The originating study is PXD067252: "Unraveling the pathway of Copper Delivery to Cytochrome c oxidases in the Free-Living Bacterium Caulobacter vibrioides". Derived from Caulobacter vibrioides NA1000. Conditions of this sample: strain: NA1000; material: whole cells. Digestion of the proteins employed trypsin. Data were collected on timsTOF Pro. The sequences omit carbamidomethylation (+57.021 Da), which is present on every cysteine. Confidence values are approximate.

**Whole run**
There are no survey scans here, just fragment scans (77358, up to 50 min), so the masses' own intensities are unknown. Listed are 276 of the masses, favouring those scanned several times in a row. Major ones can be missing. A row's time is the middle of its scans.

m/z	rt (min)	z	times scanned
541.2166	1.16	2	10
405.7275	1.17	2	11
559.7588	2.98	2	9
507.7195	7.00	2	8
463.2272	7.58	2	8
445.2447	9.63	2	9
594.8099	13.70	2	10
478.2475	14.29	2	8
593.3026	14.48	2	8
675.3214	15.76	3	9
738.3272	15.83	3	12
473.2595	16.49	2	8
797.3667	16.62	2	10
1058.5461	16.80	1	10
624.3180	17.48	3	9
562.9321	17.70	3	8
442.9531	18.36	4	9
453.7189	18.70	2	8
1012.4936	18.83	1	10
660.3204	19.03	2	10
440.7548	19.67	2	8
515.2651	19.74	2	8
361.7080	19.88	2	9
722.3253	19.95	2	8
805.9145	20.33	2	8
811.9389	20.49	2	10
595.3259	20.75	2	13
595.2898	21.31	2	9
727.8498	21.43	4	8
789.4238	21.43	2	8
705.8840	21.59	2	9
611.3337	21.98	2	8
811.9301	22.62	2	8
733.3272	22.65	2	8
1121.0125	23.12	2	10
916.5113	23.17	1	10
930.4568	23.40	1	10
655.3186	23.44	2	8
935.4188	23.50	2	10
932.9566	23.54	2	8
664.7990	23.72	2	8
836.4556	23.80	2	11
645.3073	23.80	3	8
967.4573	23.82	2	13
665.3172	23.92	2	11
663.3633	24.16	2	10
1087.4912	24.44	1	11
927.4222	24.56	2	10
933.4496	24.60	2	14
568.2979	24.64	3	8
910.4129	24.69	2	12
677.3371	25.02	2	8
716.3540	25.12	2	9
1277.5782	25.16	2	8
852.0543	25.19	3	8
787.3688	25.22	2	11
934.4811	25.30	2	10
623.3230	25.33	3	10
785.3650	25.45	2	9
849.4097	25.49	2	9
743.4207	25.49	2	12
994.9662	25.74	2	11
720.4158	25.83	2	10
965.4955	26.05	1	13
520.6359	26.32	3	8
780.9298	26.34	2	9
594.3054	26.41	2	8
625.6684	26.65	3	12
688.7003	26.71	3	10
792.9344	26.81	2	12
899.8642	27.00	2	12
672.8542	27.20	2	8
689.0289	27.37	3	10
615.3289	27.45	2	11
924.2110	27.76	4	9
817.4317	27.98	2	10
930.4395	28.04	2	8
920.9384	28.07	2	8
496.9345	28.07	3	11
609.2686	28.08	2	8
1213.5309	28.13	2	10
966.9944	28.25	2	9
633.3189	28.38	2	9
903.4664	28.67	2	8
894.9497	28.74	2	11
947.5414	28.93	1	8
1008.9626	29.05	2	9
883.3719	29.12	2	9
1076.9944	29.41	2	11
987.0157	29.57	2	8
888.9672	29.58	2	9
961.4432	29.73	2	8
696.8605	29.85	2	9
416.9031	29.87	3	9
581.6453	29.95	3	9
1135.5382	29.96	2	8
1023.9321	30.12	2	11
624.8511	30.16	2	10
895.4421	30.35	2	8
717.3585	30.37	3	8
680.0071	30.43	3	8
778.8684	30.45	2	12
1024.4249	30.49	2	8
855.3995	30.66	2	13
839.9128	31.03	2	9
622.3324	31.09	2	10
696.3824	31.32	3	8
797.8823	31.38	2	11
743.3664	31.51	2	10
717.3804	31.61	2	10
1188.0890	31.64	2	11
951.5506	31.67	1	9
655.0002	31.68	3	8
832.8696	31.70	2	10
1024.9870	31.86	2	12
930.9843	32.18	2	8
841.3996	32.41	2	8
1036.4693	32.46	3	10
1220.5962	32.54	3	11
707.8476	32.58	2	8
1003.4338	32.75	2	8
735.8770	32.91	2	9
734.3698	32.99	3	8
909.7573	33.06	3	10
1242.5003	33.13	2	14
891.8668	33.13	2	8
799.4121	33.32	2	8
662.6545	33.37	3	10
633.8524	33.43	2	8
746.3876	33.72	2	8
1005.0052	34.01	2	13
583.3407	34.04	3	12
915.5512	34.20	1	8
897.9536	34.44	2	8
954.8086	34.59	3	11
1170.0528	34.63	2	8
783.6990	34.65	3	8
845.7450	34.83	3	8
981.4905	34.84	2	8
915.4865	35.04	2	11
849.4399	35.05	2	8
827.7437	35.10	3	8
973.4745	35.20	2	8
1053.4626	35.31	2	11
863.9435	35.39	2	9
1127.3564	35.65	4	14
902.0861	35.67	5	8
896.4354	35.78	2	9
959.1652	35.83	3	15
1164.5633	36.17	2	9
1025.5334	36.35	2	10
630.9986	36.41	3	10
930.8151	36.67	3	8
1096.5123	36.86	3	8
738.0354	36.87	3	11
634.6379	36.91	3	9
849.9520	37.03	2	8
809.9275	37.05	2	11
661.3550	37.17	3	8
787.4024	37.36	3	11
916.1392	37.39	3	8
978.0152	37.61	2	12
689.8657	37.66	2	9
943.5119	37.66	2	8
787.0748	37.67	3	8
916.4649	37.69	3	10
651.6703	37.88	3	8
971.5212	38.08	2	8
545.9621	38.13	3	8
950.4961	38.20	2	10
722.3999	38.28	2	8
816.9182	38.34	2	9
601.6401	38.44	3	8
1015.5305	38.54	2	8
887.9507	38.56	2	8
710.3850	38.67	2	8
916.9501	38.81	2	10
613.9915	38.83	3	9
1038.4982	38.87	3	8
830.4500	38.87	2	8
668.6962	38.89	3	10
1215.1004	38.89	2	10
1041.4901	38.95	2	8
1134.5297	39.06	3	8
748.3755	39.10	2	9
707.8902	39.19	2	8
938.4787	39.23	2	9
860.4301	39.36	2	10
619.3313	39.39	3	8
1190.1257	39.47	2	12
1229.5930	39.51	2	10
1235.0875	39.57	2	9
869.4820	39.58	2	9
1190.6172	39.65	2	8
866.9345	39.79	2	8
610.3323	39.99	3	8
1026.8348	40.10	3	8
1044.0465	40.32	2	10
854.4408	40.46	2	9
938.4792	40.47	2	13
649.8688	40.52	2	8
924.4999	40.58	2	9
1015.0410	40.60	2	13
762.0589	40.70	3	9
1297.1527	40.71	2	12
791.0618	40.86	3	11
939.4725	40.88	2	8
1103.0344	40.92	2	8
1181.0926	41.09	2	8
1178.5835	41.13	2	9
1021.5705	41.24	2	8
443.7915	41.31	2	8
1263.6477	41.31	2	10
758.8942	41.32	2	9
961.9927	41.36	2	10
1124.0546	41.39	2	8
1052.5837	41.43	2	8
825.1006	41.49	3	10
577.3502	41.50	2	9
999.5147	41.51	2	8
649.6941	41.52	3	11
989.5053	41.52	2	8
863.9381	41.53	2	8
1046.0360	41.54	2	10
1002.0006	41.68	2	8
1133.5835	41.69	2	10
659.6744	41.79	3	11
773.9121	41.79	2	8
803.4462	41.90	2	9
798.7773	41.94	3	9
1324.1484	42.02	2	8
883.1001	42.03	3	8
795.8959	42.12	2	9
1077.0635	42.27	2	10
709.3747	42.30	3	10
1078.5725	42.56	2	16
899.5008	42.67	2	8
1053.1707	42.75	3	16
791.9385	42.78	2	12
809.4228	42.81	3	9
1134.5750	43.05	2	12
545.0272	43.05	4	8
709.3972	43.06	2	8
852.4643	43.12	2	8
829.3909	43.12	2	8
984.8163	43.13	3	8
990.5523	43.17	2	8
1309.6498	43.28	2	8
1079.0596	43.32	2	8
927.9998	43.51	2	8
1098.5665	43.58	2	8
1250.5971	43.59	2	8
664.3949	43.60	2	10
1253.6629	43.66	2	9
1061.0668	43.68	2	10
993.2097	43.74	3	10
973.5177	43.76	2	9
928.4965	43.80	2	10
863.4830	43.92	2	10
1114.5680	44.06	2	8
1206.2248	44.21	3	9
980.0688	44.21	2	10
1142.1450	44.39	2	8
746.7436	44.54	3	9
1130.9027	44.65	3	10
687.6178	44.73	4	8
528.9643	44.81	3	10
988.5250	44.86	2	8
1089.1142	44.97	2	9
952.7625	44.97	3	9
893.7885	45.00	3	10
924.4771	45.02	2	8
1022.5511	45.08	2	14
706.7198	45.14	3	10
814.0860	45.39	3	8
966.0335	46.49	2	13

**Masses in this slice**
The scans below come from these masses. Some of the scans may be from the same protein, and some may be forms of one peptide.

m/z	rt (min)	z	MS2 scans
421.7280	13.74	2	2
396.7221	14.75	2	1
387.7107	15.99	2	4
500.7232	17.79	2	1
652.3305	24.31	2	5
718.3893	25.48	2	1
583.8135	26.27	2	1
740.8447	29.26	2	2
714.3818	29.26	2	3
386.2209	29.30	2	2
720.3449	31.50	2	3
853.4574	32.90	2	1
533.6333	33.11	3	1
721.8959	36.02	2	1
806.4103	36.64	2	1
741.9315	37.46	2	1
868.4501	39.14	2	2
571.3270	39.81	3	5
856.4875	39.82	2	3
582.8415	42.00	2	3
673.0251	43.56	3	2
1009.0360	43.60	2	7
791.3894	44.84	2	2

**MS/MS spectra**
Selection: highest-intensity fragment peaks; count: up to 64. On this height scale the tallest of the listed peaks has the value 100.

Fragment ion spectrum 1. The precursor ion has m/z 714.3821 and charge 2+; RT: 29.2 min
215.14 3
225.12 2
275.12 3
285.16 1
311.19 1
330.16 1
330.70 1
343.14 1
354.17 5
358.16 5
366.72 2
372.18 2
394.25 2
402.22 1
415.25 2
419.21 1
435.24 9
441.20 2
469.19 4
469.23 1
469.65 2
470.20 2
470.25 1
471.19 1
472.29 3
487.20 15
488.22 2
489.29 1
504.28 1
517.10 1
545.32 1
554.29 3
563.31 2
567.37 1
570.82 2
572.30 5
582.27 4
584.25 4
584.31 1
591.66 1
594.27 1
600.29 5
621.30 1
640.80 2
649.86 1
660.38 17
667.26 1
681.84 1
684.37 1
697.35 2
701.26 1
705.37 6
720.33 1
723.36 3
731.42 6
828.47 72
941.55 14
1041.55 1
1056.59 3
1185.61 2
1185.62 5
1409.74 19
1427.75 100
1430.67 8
Shortlist: {"ELEDLPAPKPYR": "99%"}
Interpreted peaks: 1427.75 prec; 828.47 y7; 660.38 y5; 487.20 b4; 941.55 y8; 435.24 y3; 731.42 y6; 705.37 prec-H2O^2; 572.30 a5; 600.29 b5; 1185.62 y10; 354.17 b3-H2O; 358.16 int LED; 469.19 b4-H2O; 582.27 b5-H2O; 215.14 a2; 1056.59 y9; 697.35 b6; 225.12 b2-H2O; 372.18 b3; 394.25 int PAPK; 545.32 y4-H2O; 584.31 y10-H2O^2; 649.86 y11^2

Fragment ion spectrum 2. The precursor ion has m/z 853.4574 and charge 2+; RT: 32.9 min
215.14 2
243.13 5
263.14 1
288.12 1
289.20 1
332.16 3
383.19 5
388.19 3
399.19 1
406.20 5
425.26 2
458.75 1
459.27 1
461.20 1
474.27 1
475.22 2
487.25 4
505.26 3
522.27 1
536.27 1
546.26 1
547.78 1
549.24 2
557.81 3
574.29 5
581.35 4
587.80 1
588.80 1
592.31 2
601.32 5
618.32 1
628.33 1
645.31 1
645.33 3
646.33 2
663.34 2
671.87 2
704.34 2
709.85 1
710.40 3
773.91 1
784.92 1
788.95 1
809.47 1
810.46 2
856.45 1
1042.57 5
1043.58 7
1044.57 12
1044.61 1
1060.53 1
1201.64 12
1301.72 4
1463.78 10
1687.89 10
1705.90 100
Shortlist: {"EIYVSAPHVEGVHLR": "99%"}
Interpreted peaks: 1705.90 prec; 1201.64 y11; 1463.78 y13; 1043.58 y9; 601.32 y11^2; 406.20 b3; 243.13 b2; 574.29 b5-H2O; 581.35 y5; 487.25 b4-H2O; 505.26 b4; 710.40 y6; 557.81 y10^2; 645.33 b6-H2O; 388.19 b3-H2O; 663.34 b6; 425.26 y3; 215.14 a2; 592.31 y11-H2O^2; 788.95 y14^2; 809.47 y7; 709.85 b13^2

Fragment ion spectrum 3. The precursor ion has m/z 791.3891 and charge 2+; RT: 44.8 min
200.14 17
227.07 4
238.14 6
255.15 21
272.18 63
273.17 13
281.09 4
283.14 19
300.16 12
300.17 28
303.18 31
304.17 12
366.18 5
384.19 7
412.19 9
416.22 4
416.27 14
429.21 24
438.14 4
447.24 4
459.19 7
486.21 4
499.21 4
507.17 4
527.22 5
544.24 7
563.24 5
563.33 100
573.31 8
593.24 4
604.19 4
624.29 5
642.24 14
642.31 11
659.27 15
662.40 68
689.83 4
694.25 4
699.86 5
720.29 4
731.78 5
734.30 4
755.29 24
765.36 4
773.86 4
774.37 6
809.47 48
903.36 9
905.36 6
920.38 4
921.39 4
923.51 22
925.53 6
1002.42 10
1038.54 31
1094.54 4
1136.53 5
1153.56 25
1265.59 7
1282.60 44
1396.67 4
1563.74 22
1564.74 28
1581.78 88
Shortlist: {"WLEDDNFVFLGAR": "99%"}
Interpreted peaks: 563.33 y5; 1581.78 prec; 662.40 y6; 272.18 a2; 809.47 y7; 1282.60 y11; 1038.54 y9; 303.18 y3; 300.17 b2; 1153.56 y10; 429.21 b3; 923.51 y8; 659.27 b5; 416.27 y4; 1002.42 b8-NH3; 903.36 b7-NH3; 544.24 b4; 1265.59 y11-NH3; 1136.53 y10-NH3; 921.39 b7 13C; 920.38 b7

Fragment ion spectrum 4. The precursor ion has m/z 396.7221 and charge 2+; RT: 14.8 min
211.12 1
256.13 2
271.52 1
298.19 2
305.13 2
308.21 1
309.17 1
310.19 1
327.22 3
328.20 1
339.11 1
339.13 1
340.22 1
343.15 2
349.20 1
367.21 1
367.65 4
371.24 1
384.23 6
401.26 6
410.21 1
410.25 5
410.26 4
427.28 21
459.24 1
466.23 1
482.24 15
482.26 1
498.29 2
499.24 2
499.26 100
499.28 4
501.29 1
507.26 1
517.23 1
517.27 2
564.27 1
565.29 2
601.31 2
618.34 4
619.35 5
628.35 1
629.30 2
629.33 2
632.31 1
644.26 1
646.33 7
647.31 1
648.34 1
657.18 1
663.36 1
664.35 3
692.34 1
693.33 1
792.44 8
Shortlist: {"RAVGDFK": "99%"}
Interpreted peaks: 499.26 b5; 482.24 b5-NH3; 646.33 b6; 384.23 b4; 618.34 a6; 327.22 b3; 565.29 y5; 629.30 b6-NH3; 466.23 y4; 367.21 b4-NH3; 211.12 b2-NH3; 310.19 b3-NH3

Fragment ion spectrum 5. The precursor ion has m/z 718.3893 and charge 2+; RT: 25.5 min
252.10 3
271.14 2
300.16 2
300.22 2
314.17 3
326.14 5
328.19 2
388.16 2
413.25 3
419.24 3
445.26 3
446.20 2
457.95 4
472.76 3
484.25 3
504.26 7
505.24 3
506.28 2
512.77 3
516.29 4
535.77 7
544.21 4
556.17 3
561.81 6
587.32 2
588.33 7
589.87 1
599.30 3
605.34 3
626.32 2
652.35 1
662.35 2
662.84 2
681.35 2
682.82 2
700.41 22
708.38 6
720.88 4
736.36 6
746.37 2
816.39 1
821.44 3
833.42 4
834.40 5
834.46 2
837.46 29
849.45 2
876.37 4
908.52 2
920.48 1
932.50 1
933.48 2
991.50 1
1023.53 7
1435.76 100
Shortlist: {"LAEVDAHIAAAQAR": "99%"}
Interpreted peaks: 1435.76 prec; 837.46 y8; 700.41 y7; 1023.53 y10; 736.36 b7; 561.81 y11^2; 516.29 y5; 413.25 b4; 599.30 b6; 314.17 b3; 445.26 y4; 419.24 y8^2; 587.32 y6; 271.14 int AAQ; 300.16 int AEV; 908.52 y9; 626.32 y12^2; 849.45 b8; 920.48 b9

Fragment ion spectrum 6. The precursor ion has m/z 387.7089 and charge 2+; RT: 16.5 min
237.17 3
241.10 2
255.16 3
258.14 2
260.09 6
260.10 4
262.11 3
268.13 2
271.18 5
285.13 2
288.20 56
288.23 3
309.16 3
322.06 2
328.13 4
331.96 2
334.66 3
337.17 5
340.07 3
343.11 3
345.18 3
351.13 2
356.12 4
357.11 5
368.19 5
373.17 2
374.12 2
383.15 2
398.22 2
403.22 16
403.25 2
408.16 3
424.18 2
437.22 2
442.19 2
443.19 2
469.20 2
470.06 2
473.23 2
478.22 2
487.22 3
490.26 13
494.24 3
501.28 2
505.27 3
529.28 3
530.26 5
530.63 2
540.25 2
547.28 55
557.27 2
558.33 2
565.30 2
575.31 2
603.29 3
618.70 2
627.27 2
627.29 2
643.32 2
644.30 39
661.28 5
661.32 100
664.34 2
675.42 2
Shortlist: {"INGSDLR": "99%"}
Interpreted peaks: 661.32 y6; 288.20 y2; 547.28 y5; 644.30 y6-NH3; 403.22 y3; 490.26 y4; 260.09 int GSD; 271.18 y2-NH3; 530.26 y5-NH3; 529.28 y5-H2O; 487.22 b5; 469.20 b5-H2O; 268.13 b3-NH3; 643.32 y6-H2O; 373.17 int GSDL; 473.23 y4-NH3

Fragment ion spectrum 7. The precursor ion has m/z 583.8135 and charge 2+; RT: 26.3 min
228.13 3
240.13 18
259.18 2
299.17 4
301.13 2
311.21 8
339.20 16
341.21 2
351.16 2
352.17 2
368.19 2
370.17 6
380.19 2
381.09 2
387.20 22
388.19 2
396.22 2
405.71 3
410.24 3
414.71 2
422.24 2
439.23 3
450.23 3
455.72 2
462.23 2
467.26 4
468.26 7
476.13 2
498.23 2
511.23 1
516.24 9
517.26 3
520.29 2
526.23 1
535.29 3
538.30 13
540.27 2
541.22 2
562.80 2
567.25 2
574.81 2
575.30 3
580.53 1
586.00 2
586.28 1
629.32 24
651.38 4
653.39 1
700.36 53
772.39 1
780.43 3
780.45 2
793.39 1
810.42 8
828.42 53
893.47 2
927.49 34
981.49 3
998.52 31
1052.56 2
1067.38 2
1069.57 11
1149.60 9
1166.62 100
Shortlist: {"PAAVQALEPDR": "99%"}
Interpreted peaks: 1166.62 prec; 700.36 y6; 828.42 y7; 927.49 y8; 998.52 y9; 629.32 y5; 387.20 y3; 240.13 b3; 339.20 b4; 538.30 b6; 1069.57 y10; 516.24 y4; 810.42 y7-H2O; 311.21 a4; 370.17 y3-NH3; 651.38 b7; 467.26 b5; 299.17 int AVQ; 450.23 b5-NH3; 535.29 y10^2; 405.71 y7-H2O^2; 981.49 y9-NH3; 575.30 prec-NH3^2; 780.43 b8; 520.29 b6-H2O; 574.81 prec-H2O^2; 414.71 y7^2; 1052.56 y10-NH3; 498.23 y4-H2O

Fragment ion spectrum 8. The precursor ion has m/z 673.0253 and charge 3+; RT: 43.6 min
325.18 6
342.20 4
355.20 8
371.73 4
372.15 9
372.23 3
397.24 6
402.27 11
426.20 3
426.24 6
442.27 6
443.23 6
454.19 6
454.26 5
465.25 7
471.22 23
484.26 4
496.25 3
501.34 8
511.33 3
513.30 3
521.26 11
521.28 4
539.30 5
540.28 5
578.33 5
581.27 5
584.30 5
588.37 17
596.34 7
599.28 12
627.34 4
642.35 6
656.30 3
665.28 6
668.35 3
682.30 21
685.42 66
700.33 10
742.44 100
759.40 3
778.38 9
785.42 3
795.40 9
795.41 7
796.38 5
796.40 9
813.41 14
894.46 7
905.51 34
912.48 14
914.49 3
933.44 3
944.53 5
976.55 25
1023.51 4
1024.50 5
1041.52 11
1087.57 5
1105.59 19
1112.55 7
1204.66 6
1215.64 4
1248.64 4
Shortlist: {"DAANVQTLVEAYGPSVAALK": "99%"}
Interpreted peaks: 742.44 y8; 685.42 y7; 905.51 y9; 976.55 y10; 471.22 b5; 1105.59 y11; 588.37 y6; 813.41 b8; 912.48 b9; 599.28 b6; 402.27 y4; 1041.52 b10; 700.33 b7; 372.15 b4; 796.40 b8-H2O 13C; 795.40 b8-H2O; 501.34 y5; 355.20 int PSVA; 894.46 b9-H2O; 1112.55 b11; 442.27 int VQTL; 1204.66 y12; 426.24 int PSVAA; 454.19 b5-NH3; 796.38 b8-NH3; 1087.57 y11-H2O; 1024.50 b10-NH3; 581.27 b6-H2O; 371.73 y8^2; 1023.51 b10-H2O

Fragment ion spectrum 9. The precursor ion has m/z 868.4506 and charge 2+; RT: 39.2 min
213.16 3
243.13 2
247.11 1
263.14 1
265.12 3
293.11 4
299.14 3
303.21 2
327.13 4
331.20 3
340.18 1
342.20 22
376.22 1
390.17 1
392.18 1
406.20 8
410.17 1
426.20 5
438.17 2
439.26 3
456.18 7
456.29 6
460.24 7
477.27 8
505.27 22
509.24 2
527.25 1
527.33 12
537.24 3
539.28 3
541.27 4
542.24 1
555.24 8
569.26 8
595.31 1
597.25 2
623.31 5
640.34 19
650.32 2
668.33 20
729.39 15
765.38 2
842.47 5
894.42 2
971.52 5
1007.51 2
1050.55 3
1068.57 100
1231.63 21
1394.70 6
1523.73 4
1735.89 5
Shortlist: {"VLEYYPEISDAPLAR": "99%"}
Interpreted peaks: 1068.57 y10; 342.20 b3; 505.27 b4; 1231.63 y11; 668.33 b5; 640.34 a5; 729.39 y7; 527.33 y5; 477.27 a4; 569.26 int LEYY; 406.20 int LEY; 456.18 int EYY; 456.29 y4; 1394.70 y12; 842.47 y8; 1735.89 prec; 971.52 y9; 293.11 int EY; 327.13 int YY; 1523.73 y13; 299.14 int YY-CO; 265.12 int EY-CO; 213.16 b2; 1050.55 y10-H2O; 439.26 y4-NH3; 438.17 int EYY-H2O; 1007.51 b8; 765.38 b6; 243.13 int LE; 894.42 b7; 650.32 b5-H2O; 542.24 int PEISD; 390.17 int YPE

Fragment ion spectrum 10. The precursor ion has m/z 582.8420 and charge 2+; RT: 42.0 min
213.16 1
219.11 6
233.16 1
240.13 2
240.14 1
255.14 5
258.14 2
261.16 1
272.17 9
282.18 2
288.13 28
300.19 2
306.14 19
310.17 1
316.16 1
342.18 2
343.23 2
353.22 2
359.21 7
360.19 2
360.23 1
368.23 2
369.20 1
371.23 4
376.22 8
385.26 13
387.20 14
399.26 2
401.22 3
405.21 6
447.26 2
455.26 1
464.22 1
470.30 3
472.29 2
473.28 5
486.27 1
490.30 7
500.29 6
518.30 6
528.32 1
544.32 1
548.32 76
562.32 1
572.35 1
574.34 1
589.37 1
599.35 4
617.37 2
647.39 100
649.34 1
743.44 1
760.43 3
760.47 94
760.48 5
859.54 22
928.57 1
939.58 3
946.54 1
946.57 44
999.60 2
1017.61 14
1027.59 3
Shortlist: {"FASVLVYIPR": "99%"}
Interpreted peaks: 647.39 y5; 760.47 y6; 548.32 y4; 946.57 y8; 288.13 b3-H2O; 859.54 y7; 306.14 b3; 1017.61 y9; 387.20 b4-H2O; 385.26 y3; 272.17 y2; 490.30 a5; 219.11 b2; 405.21 b4; 500.29 b5-H2O; 518.30 b5; 255.14 y2-NH3; 473.28 int VYIP; 371.23 int ASVL; 599.35 b6-H2O; 300.19 int SVL; 282.18 int SVL-H2O; 258.14 int ASV; 399.26 int SVLV; 999.60 y9-H2O; 368.23 y3-NH3; 617.37 b6; 213.16 int VL; 928.57 y8-H2O; 743.44 y6-NH3; 589.37 a6

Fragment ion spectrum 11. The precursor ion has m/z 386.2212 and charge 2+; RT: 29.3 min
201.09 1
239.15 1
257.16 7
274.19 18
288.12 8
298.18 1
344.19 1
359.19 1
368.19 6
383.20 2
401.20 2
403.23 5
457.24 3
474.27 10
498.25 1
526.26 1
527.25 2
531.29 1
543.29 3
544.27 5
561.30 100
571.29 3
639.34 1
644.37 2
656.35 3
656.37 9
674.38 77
Shortlist: {"PLSAEVR": "99%"}
Interpreted peaks: 561.30 y5; 674.38 y6; 274.19 y2; 474.27 y4; 656.37 y6-H2O; 288.12 int SAE; 257.16 y2-NH3; 544.27 y5-NH3; 403.23 y3; 543.29 y5-H2O; 457.24 y4-NH3; 401.20 int LSAE; 298.18 b3; 498.25 b5; 201.09 int AE

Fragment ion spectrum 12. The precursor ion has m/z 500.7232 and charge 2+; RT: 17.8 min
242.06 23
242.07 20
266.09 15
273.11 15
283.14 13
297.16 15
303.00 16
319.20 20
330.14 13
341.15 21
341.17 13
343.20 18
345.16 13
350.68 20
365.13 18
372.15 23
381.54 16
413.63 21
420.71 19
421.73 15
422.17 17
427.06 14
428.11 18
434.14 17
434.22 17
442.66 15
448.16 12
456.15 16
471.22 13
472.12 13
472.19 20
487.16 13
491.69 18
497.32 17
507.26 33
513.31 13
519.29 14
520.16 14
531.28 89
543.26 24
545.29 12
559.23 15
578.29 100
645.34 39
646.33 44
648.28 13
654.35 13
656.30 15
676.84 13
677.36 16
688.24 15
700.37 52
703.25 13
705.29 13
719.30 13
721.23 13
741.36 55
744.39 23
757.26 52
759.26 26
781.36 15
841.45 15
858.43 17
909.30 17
Shortlist: {"DGSYAMGATK": "90%"}
Interpreted peaks: 578.29 y6; 741.36 y7; 507.26 y5; 242.07 b3-H2O; 319.20 y3

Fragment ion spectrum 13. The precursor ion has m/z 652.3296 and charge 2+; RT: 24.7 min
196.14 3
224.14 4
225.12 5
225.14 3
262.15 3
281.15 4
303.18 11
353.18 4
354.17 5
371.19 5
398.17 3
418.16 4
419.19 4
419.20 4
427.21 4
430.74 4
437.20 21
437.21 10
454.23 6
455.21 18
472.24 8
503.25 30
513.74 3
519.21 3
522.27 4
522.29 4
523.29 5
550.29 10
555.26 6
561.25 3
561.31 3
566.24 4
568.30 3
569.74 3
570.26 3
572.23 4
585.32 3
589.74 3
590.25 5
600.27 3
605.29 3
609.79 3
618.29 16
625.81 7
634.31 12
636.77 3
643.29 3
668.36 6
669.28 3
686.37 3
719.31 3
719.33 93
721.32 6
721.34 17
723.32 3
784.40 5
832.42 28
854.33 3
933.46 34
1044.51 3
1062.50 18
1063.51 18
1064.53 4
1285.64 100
Shortlist: {"QLETITDAEQR": "99%"}
Interpreted peaks: 719.33 y6; 933.46 y8; 503.25 y4; 832.42 y7; 1063.51 y9 13C; 455.21 b4-NH3; 1062.50 y9; 618.29 y5; 303.18 y2; 472.24 b4; 454.23 b4-H2O; 668.36 b6-H2O; 225.12 b2-NH3; 354.17 b3-NH3; 371.19 b3; 224.14 b2-H2O; 353.18 b3-H2O; 1044.51 y9-H2O; 600.27 y5-H2O; 568.30 b5-NH3; 585.32 b5; 686.37 b6

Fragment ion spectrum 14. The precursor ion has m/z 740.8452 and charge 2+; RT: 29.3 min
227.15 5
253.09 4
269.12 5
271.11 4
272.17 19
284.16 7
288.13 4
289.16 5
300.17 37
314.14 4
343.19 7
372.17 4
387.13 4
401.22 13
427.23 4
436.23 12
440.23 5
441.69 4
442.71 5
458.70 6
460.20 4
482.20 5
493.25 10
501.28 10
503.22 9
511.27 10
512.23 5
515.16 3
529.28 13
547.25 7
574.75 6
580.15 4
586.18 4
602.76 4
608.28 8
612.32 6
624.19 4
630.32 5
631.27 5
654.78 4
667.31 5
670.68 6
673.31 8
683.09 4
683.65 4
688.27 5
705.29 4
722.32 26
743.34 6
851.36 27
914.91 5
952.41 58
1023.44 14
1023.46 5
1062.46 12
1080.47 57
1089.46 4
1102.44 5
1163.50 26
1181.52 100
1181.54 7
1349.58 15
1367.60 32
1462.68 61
Shortlist: {"IWTGATENDGFNR": "99%"}
Interpreted peaks: 1181.52 y11; 952.41 y8; 1080.47 y10; 300.17 b2; 1367.60 y12; 851.36 y7; 1163.50 y11-H2O; 722.32 y6; 272.17 a2; 1349.58 y12-H2O; 1023.44 y9; 529.28 b5; 401.22 b3; 1062.46 y10-H2O; 436.23 y3; 501.28 a5; 511.27 b5-H2O; 493.25 y4; 503.22 y9-H2O^2; 608.28 y5; 612.32 b6-H2O; 289.16 y2; 440.23 b4-H2O; 512.23 y9^2; 630.32 b6; 705.29 y6-NH3

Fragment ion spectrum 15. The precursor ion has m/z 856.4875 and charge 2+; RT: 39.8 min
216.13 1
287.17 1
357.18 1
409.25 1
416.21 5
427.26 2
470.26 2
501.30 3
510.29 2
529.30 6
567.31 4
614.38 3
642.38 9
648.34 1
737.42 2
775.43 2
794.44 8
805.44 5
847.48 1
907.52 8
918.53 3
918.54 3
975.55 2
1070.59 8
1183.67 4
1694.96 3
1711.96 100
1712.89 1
Shortlist: {"SKAELLYLGGIGTYVK": "99%"}
Interpreted peaks: 1711.96 prec; 642.38 b6; 1070.59 y10; 794.44 y8; 907.52 y9; 529.30 b5; 805.44 b7; 416.21 b4; 1183.67 y11; 567.31 y5; 501.30 a5; 918.53 b8; 614.38 a6; 975.55 b9; 737.42 y7; 510.29 y4; 847.48 prec-H2O^2; 409.25 y3; 216.13 b2; 287.17 b3

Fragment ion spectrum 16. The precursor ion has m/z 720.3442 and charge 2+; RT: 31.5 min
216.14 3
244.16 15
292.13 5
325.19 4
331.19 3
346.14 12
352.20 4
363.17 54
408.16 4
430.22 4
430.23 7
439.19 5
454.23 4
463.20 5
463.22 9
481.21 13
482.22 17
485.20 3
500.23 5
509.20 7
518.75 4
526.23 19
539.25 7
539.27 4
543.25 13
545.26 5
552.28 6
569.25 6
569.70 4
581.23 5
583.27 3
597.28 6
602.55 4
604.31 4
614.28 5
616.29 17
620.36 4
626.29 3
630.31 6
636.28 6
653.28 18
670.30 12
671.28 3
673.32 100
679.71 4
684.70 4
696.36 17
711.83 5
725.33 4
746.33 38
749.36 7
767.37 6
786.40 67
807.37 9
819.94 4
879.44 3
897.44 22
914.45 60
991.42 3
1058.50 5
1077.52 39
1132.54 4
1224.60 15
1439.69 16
Shortlist: {"TNFYQLGADGEPK": "99%"}
Interpreted peaks: 673.32 y7; 786.40 y8; 914.45 y9; 363.17 b3; 1077.52 y10; 897.44 y9-NH3; 526.23 b4; 616.29 y6; 1439.69 prec; 244.16 y2; 1224.60 y11; 346.14 b3-NH3; 807.37 b7-NH3; 749.36 b6-H2O; 509.20 b4-NH3; 430.23 y4; 767.37 b6; 636.28 b5-H2O; 545.26 y5; 711.83 prec-NH3^2; 439.19 int FYQ; 539.27 y10^2

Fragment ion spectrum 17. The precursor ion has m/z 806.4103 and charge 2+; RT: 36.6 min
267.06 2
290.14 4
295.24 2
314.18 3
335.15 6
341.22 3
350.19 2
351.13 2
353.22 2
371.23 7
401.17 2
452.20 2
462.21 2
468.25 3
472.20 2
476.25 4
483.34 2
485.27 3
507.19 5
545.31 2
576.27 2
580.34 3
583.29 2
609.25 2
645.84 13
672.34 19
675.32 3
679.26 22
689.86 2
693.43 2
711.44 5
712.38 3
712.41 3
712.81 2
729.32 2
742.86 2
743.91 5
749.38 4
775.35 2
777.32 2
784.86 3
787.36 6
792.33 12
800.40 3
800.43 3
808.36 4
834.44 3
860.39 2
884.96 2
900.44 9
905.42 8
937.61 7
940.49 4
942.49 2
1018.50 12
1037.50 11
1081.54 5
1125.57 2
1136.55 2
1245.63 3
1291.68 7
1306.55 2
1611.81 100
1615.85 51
Shortlist: {"SFIQVHLDPVGEDR": "90%"}
Interpreted peaks: 1611.81 prec; 672.34 y6; 1037.50 y9; 900.44 y8; 787.36 y7; 940.49 b8; 476.25 b4; 290.14 y2; 712.38 b6; 1136.55 y10

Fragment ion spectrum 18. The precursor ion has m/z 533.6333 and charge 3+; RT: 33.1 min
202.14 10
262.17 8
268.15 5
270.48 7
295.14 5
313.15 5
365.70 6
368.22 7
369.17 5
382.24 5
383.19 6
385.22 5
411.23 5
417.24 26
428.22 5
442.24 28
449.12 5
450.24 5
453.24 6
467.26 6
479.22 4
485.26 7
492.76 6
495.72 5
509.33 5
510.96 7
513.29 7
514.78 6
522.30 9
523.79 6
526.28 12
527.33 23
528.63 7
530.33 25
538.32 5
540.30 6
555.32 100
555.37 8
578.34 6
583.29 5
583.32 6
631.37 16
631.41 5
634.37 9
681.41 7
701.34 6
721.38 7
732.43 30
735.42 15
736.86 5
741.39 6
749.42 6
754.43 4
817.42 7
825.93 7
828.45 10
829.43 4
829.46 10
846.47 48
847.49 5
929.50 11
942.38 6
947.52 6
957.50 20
Shortlist: {"RVEGLPTNTTLLER": "99%"}
Interpreted peaks: 555.32 b5; 846.47 y7; 732.43 y6; 442.24 b4; 417.24 y3; 530.33 y4; 527.33 a5; 631.37 y5; 735.42 b7-H2O; 526.28 b10-H2O^2; 929.50 y8-H2O; 829.46 y7-H2O 13C; 828.45 y7-H2O; 634.37 b6-H2O; 368.22 b7-H2O^2; 947.52 y8; 583.32 b11-NH3^2; 295.14 int PTN-H2O; 313.15 int PTN; 385.22 b3; 829.43 y7-NH3

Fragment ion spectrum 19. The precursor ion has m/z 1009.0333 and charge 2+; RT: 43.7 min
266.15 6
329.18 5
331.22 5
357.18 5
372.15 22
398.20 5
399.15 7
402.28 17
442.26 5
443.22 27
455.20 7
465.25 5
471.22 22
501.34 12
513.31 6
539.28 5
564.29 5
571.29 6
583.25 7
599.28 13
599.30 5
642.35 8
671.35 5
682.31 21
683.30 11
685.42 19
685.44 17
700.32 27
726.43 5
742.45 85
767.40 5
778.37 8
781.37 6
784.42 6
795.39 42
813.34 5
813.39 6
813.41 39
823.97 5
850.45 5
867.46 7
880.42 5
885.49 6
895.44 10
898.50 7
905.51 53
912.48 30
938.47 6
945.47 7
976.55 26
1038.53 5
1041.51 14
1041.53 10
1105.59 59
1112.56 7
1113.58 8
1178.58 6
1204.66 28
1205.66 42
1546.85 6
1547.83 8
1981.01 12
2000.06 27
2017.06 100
The same neutral mass as scan 8, at another charge and at about the same time. Shared peaks include scan 8's y4, y5, y7, y8, y9, y10, y11 and y12.
Shortlist: {"DAANVQTLVEAYGPSVAALK": "99%"}
Interpreted peaks: 2017.06 prec; 742.45 y8; 1105.59 y11; 905.51 y9; 795.39 b8-H2O; 813.41 b8; 912.48 b9; 1204.66 y12; 443.22 a5; 700.32 b7; 976.55 y10; 471.22 b5; 372.15 b4; 682.31 b7-H2O; 685.42 y7; 402.28 y4; 1041.51 b10; 599.28 b6; 501.34 y5; 683.30 b7-NH3; 895.44 b9-NH3; 1112.56 b11; 1546.85 y15; 571.29 a6; 329.18 int VQT

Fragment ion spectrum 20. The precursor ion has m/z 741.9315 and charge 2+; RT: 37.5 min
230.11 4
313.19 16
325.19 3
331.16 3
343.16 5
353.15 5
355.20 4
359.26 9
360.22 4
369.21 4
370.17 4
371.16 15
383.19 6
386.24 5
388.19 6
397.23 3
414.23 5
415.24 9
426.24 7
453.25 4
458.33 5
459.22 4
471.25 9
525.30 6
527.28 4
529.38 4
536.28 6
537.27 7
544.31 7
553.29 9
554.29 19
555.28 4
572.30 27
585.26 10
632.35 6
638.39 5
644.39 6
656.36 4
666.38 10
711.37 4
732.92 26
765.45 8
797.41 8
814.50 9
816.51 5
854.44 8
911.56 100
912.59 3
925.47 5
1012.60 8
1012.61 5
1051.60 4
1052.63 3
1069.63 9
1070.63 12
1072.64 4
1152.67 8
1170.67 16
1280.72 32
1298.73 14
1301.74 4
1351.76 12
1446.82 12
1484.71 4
Shortlist: {"LAQTGTPGLDAVLVK": "99%"}
Interpreted peaks: 911.56 y9; 1280.72 y13-H2O; 572.30 b6; 732.92 prec-H2O^2; 554.29 b6-H2O; 313.19 b3; 1170.67 y12; 1298.73 y13; 1351.76 y14-H2O; 1070.63 y11 13C; 1069.63 y11; 553.29 int PGLDAV; 814.50 y8; 359.26 y3; 471.25 b5; 1152.67 y12-H2O; 1012.60 y10; 544.31 a6; 383.19 int PGLD; 644.39 y6; 414.23 b4; 386.24 a4; 458.33 y4; 453.25 b5-H2O; 529.38 y5; 555.28 b6-NH3; 1051.60 y11-H2O; 230.11 int QT

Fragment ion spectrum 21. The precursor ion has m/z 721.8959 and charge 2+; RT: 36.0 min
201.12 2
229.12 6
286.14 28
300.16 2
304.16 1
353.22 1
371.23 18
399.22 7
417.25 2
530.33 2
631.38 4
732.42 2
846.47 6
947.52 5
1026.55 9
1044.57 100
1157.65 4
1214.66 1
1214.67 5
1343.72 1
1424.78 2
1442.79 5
Against scan 18, this peptide measures about 156.10 Da lighter. Shared peaks include that scan's y3, y4, y5, y6, y7 and y8. Moved by the same mass: scan 18's b3 to 229.12 (b2 here), b4 to 286.14 (b3 here), b5 to 399.22 (b4 here).
Shortlist: {"VEGLPTNTTLLER": "99%"}
Interpreted peaks: 1044.57 y9; 286.14 b3; 371.23 a4; 1026.55 b10; 399.22 b4; 229.12 b2; 846.47 y7; 947.52 y8; 1214.67 y11; 1442.79 prec; 631.38 y5; 1157.65 y10; 732.42 y6; 417.25 y3; 201.12 a2; 530.33 y4; 300.16 int EGL; 304.16 y2; 1343.72 y12

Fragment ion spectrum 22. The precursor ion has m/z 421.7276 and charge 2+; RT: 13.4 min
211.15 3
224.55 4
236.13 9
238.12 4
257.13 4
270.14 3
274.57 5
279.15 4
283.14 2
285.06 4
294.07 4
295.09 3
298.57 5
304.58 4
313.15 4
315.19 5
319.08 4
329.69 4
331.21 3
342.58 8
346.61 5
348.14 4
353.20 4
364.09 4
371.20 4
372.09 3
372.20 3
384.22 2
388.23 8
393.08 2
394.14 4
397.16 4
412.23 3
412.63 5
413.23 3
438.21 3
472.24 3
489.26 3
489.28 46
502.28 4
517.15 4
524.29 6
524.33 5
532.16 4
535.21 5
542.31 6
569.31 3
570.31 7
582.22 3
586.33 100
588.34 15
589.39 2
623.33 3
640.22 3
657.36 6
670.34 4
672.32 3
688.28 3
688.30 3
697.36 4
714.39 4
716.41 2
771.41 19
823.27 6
Shortlist: {"AGGAPTGGVR": "99%"}
Interpreted peaks: 586.33 y6; 489.28 y5; 771.41 y9; 388.23 y4; 657.36 y7; 313.15 int PTGG; 371.20 y4-NH3; 714.39 y8; 257.13 b4; 697.36 y8-NH3; 569.31 y6-NH3; 331.21 y3

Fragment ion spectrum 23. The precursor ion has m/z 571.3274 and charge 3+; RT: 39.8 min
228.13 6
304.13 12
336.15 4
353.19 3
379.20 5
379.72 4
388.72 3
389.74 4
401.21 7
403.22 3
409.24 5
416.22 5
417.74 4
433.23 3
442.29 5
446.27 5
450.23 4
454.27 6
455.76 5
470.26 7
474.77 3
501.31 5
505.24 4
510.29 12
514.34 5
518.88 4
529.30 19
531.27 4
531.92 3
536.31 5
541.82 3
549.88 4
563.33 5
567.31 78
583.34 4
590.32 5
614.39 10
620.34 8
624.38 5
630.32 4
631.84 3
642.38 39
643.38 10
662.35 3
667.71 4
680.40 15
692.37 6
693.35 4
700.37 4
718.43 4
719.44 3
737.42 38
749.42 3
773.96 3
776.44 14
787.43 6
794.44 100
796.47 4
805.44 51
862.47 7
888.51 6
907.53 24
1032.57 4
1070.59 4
Same neutral mass as scan 15, at another charge and at about the same time. The peaks in common include that scan's b7, y3, y4, y5, y7, y8, y9 and y10.
Shortlist: {"SKAELLYLGGIGTYVK": "99%"}
Interpreted peaks: 794.44 y8; 567.31 y5; 805.44 b7; 642.38 b6; 737.42 y7; 907.53 y9; 529.30 b5; 680.40 y6; 776.44 y8-H2O; 510.29 y4; 614.39 a6; 787.43 b7-H2O; 454.27 y9^2; 228.13 int LGG; 416.22 b4; 624.38 b6-H2O; 409.24 y3; 583.34 y11-H2O^2; 1070.59 y10; 1032.57 b10; 403.22 b7^2; 388.72 y8-H2O^2

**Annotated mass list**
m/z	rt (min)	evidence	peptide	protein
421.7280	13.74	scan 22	AGGAPTGGVR	gdhZ
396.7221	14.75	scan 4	RAVGDFK	gdhZ
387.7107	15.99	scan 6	INGSDLR	gdhZ
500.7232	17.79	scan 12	DGSYAMGATK	pstC
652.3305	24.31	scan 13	QLETITDAEQR	HEAT repeat domain-containing protein (A0A0H3CB19)
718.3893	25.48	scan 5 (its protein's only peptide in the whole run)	LAEVDAHIAAAQAR	MerR-family transcriptional regulator (A0A0H3CE56) (rests on one peptide)
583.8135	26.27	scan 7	PAAVQALEPDR	pstC
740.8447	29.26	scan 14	IWTGATENDGFNR	gdhZ
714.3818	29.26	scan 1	ELEDLPAPKPYR	gdhZ
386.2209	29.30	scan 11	PLSAEVR	gdhZ
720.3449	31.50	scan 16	TNFYQLGADGEPK	gdhZ
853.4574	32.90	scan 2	EIYVSAPHVEGVHLR	gdhZ
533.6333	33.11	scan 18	RVEGLPTNTTLLER	gdhZ
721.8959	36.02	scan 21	VEGLPTNTTLLER	gdhZ
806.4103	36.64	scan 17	SFIQVHLDPVGEDR	gdhZ
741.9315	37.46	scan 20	LAQTGTPGLDAVLVK	HEAT repeat domain-containing protein (A0A0H3CB19)
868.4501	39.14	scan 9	VLEYYPEISDAPLAR	gdhZ
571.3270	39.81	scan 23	SKAELLYLGGIGTYVK	gdhZ
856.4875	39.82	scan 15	SKAELLYLGGIGTYVK	gdhZ
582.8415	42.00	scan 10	FASVLVYIPR	gdhZ
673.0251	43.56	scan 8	DAANVQTLVEAYGPSVAALK	gdhZ
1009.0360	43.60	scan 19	DAANVQTLVEAYGPSVAALK	gdhZ
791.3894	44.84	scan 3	WLEDDNFVFLGAR	gdhZ

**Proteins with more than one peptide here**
- Scans 1, 2, 3, 4, 6, 8, 9, 10, 11, 14, 15, 16, 17, 18, 19, 21, 22 and 23: 16 peptides of NAD-specific glutamate dehydrogenase GdhZ (gdhZ, A0A0H3C571). These scans cover residues 132-145, 162-168, 202-214, 400-409, 432-446, 487-496, 627-639, 746-758, 769-795, 1051-1057, 1079-1094, 1113-1119, 1240-1253 and 1408-1427 of its 1607 residues.
- Scans 7 and 12: 2 peptides of Phosphate transport system permease protein (pstC, A0A0H3C383). These scans cover residues 79-89 and 361-370 of its 477 residues.
- Scans 13 and 20: 2 peptides of HEAT repeat domain-containing protein (CCNA_02636, A0A0H3CB19). These scans cover residues 9-19 and 26-40 of its 132 residues.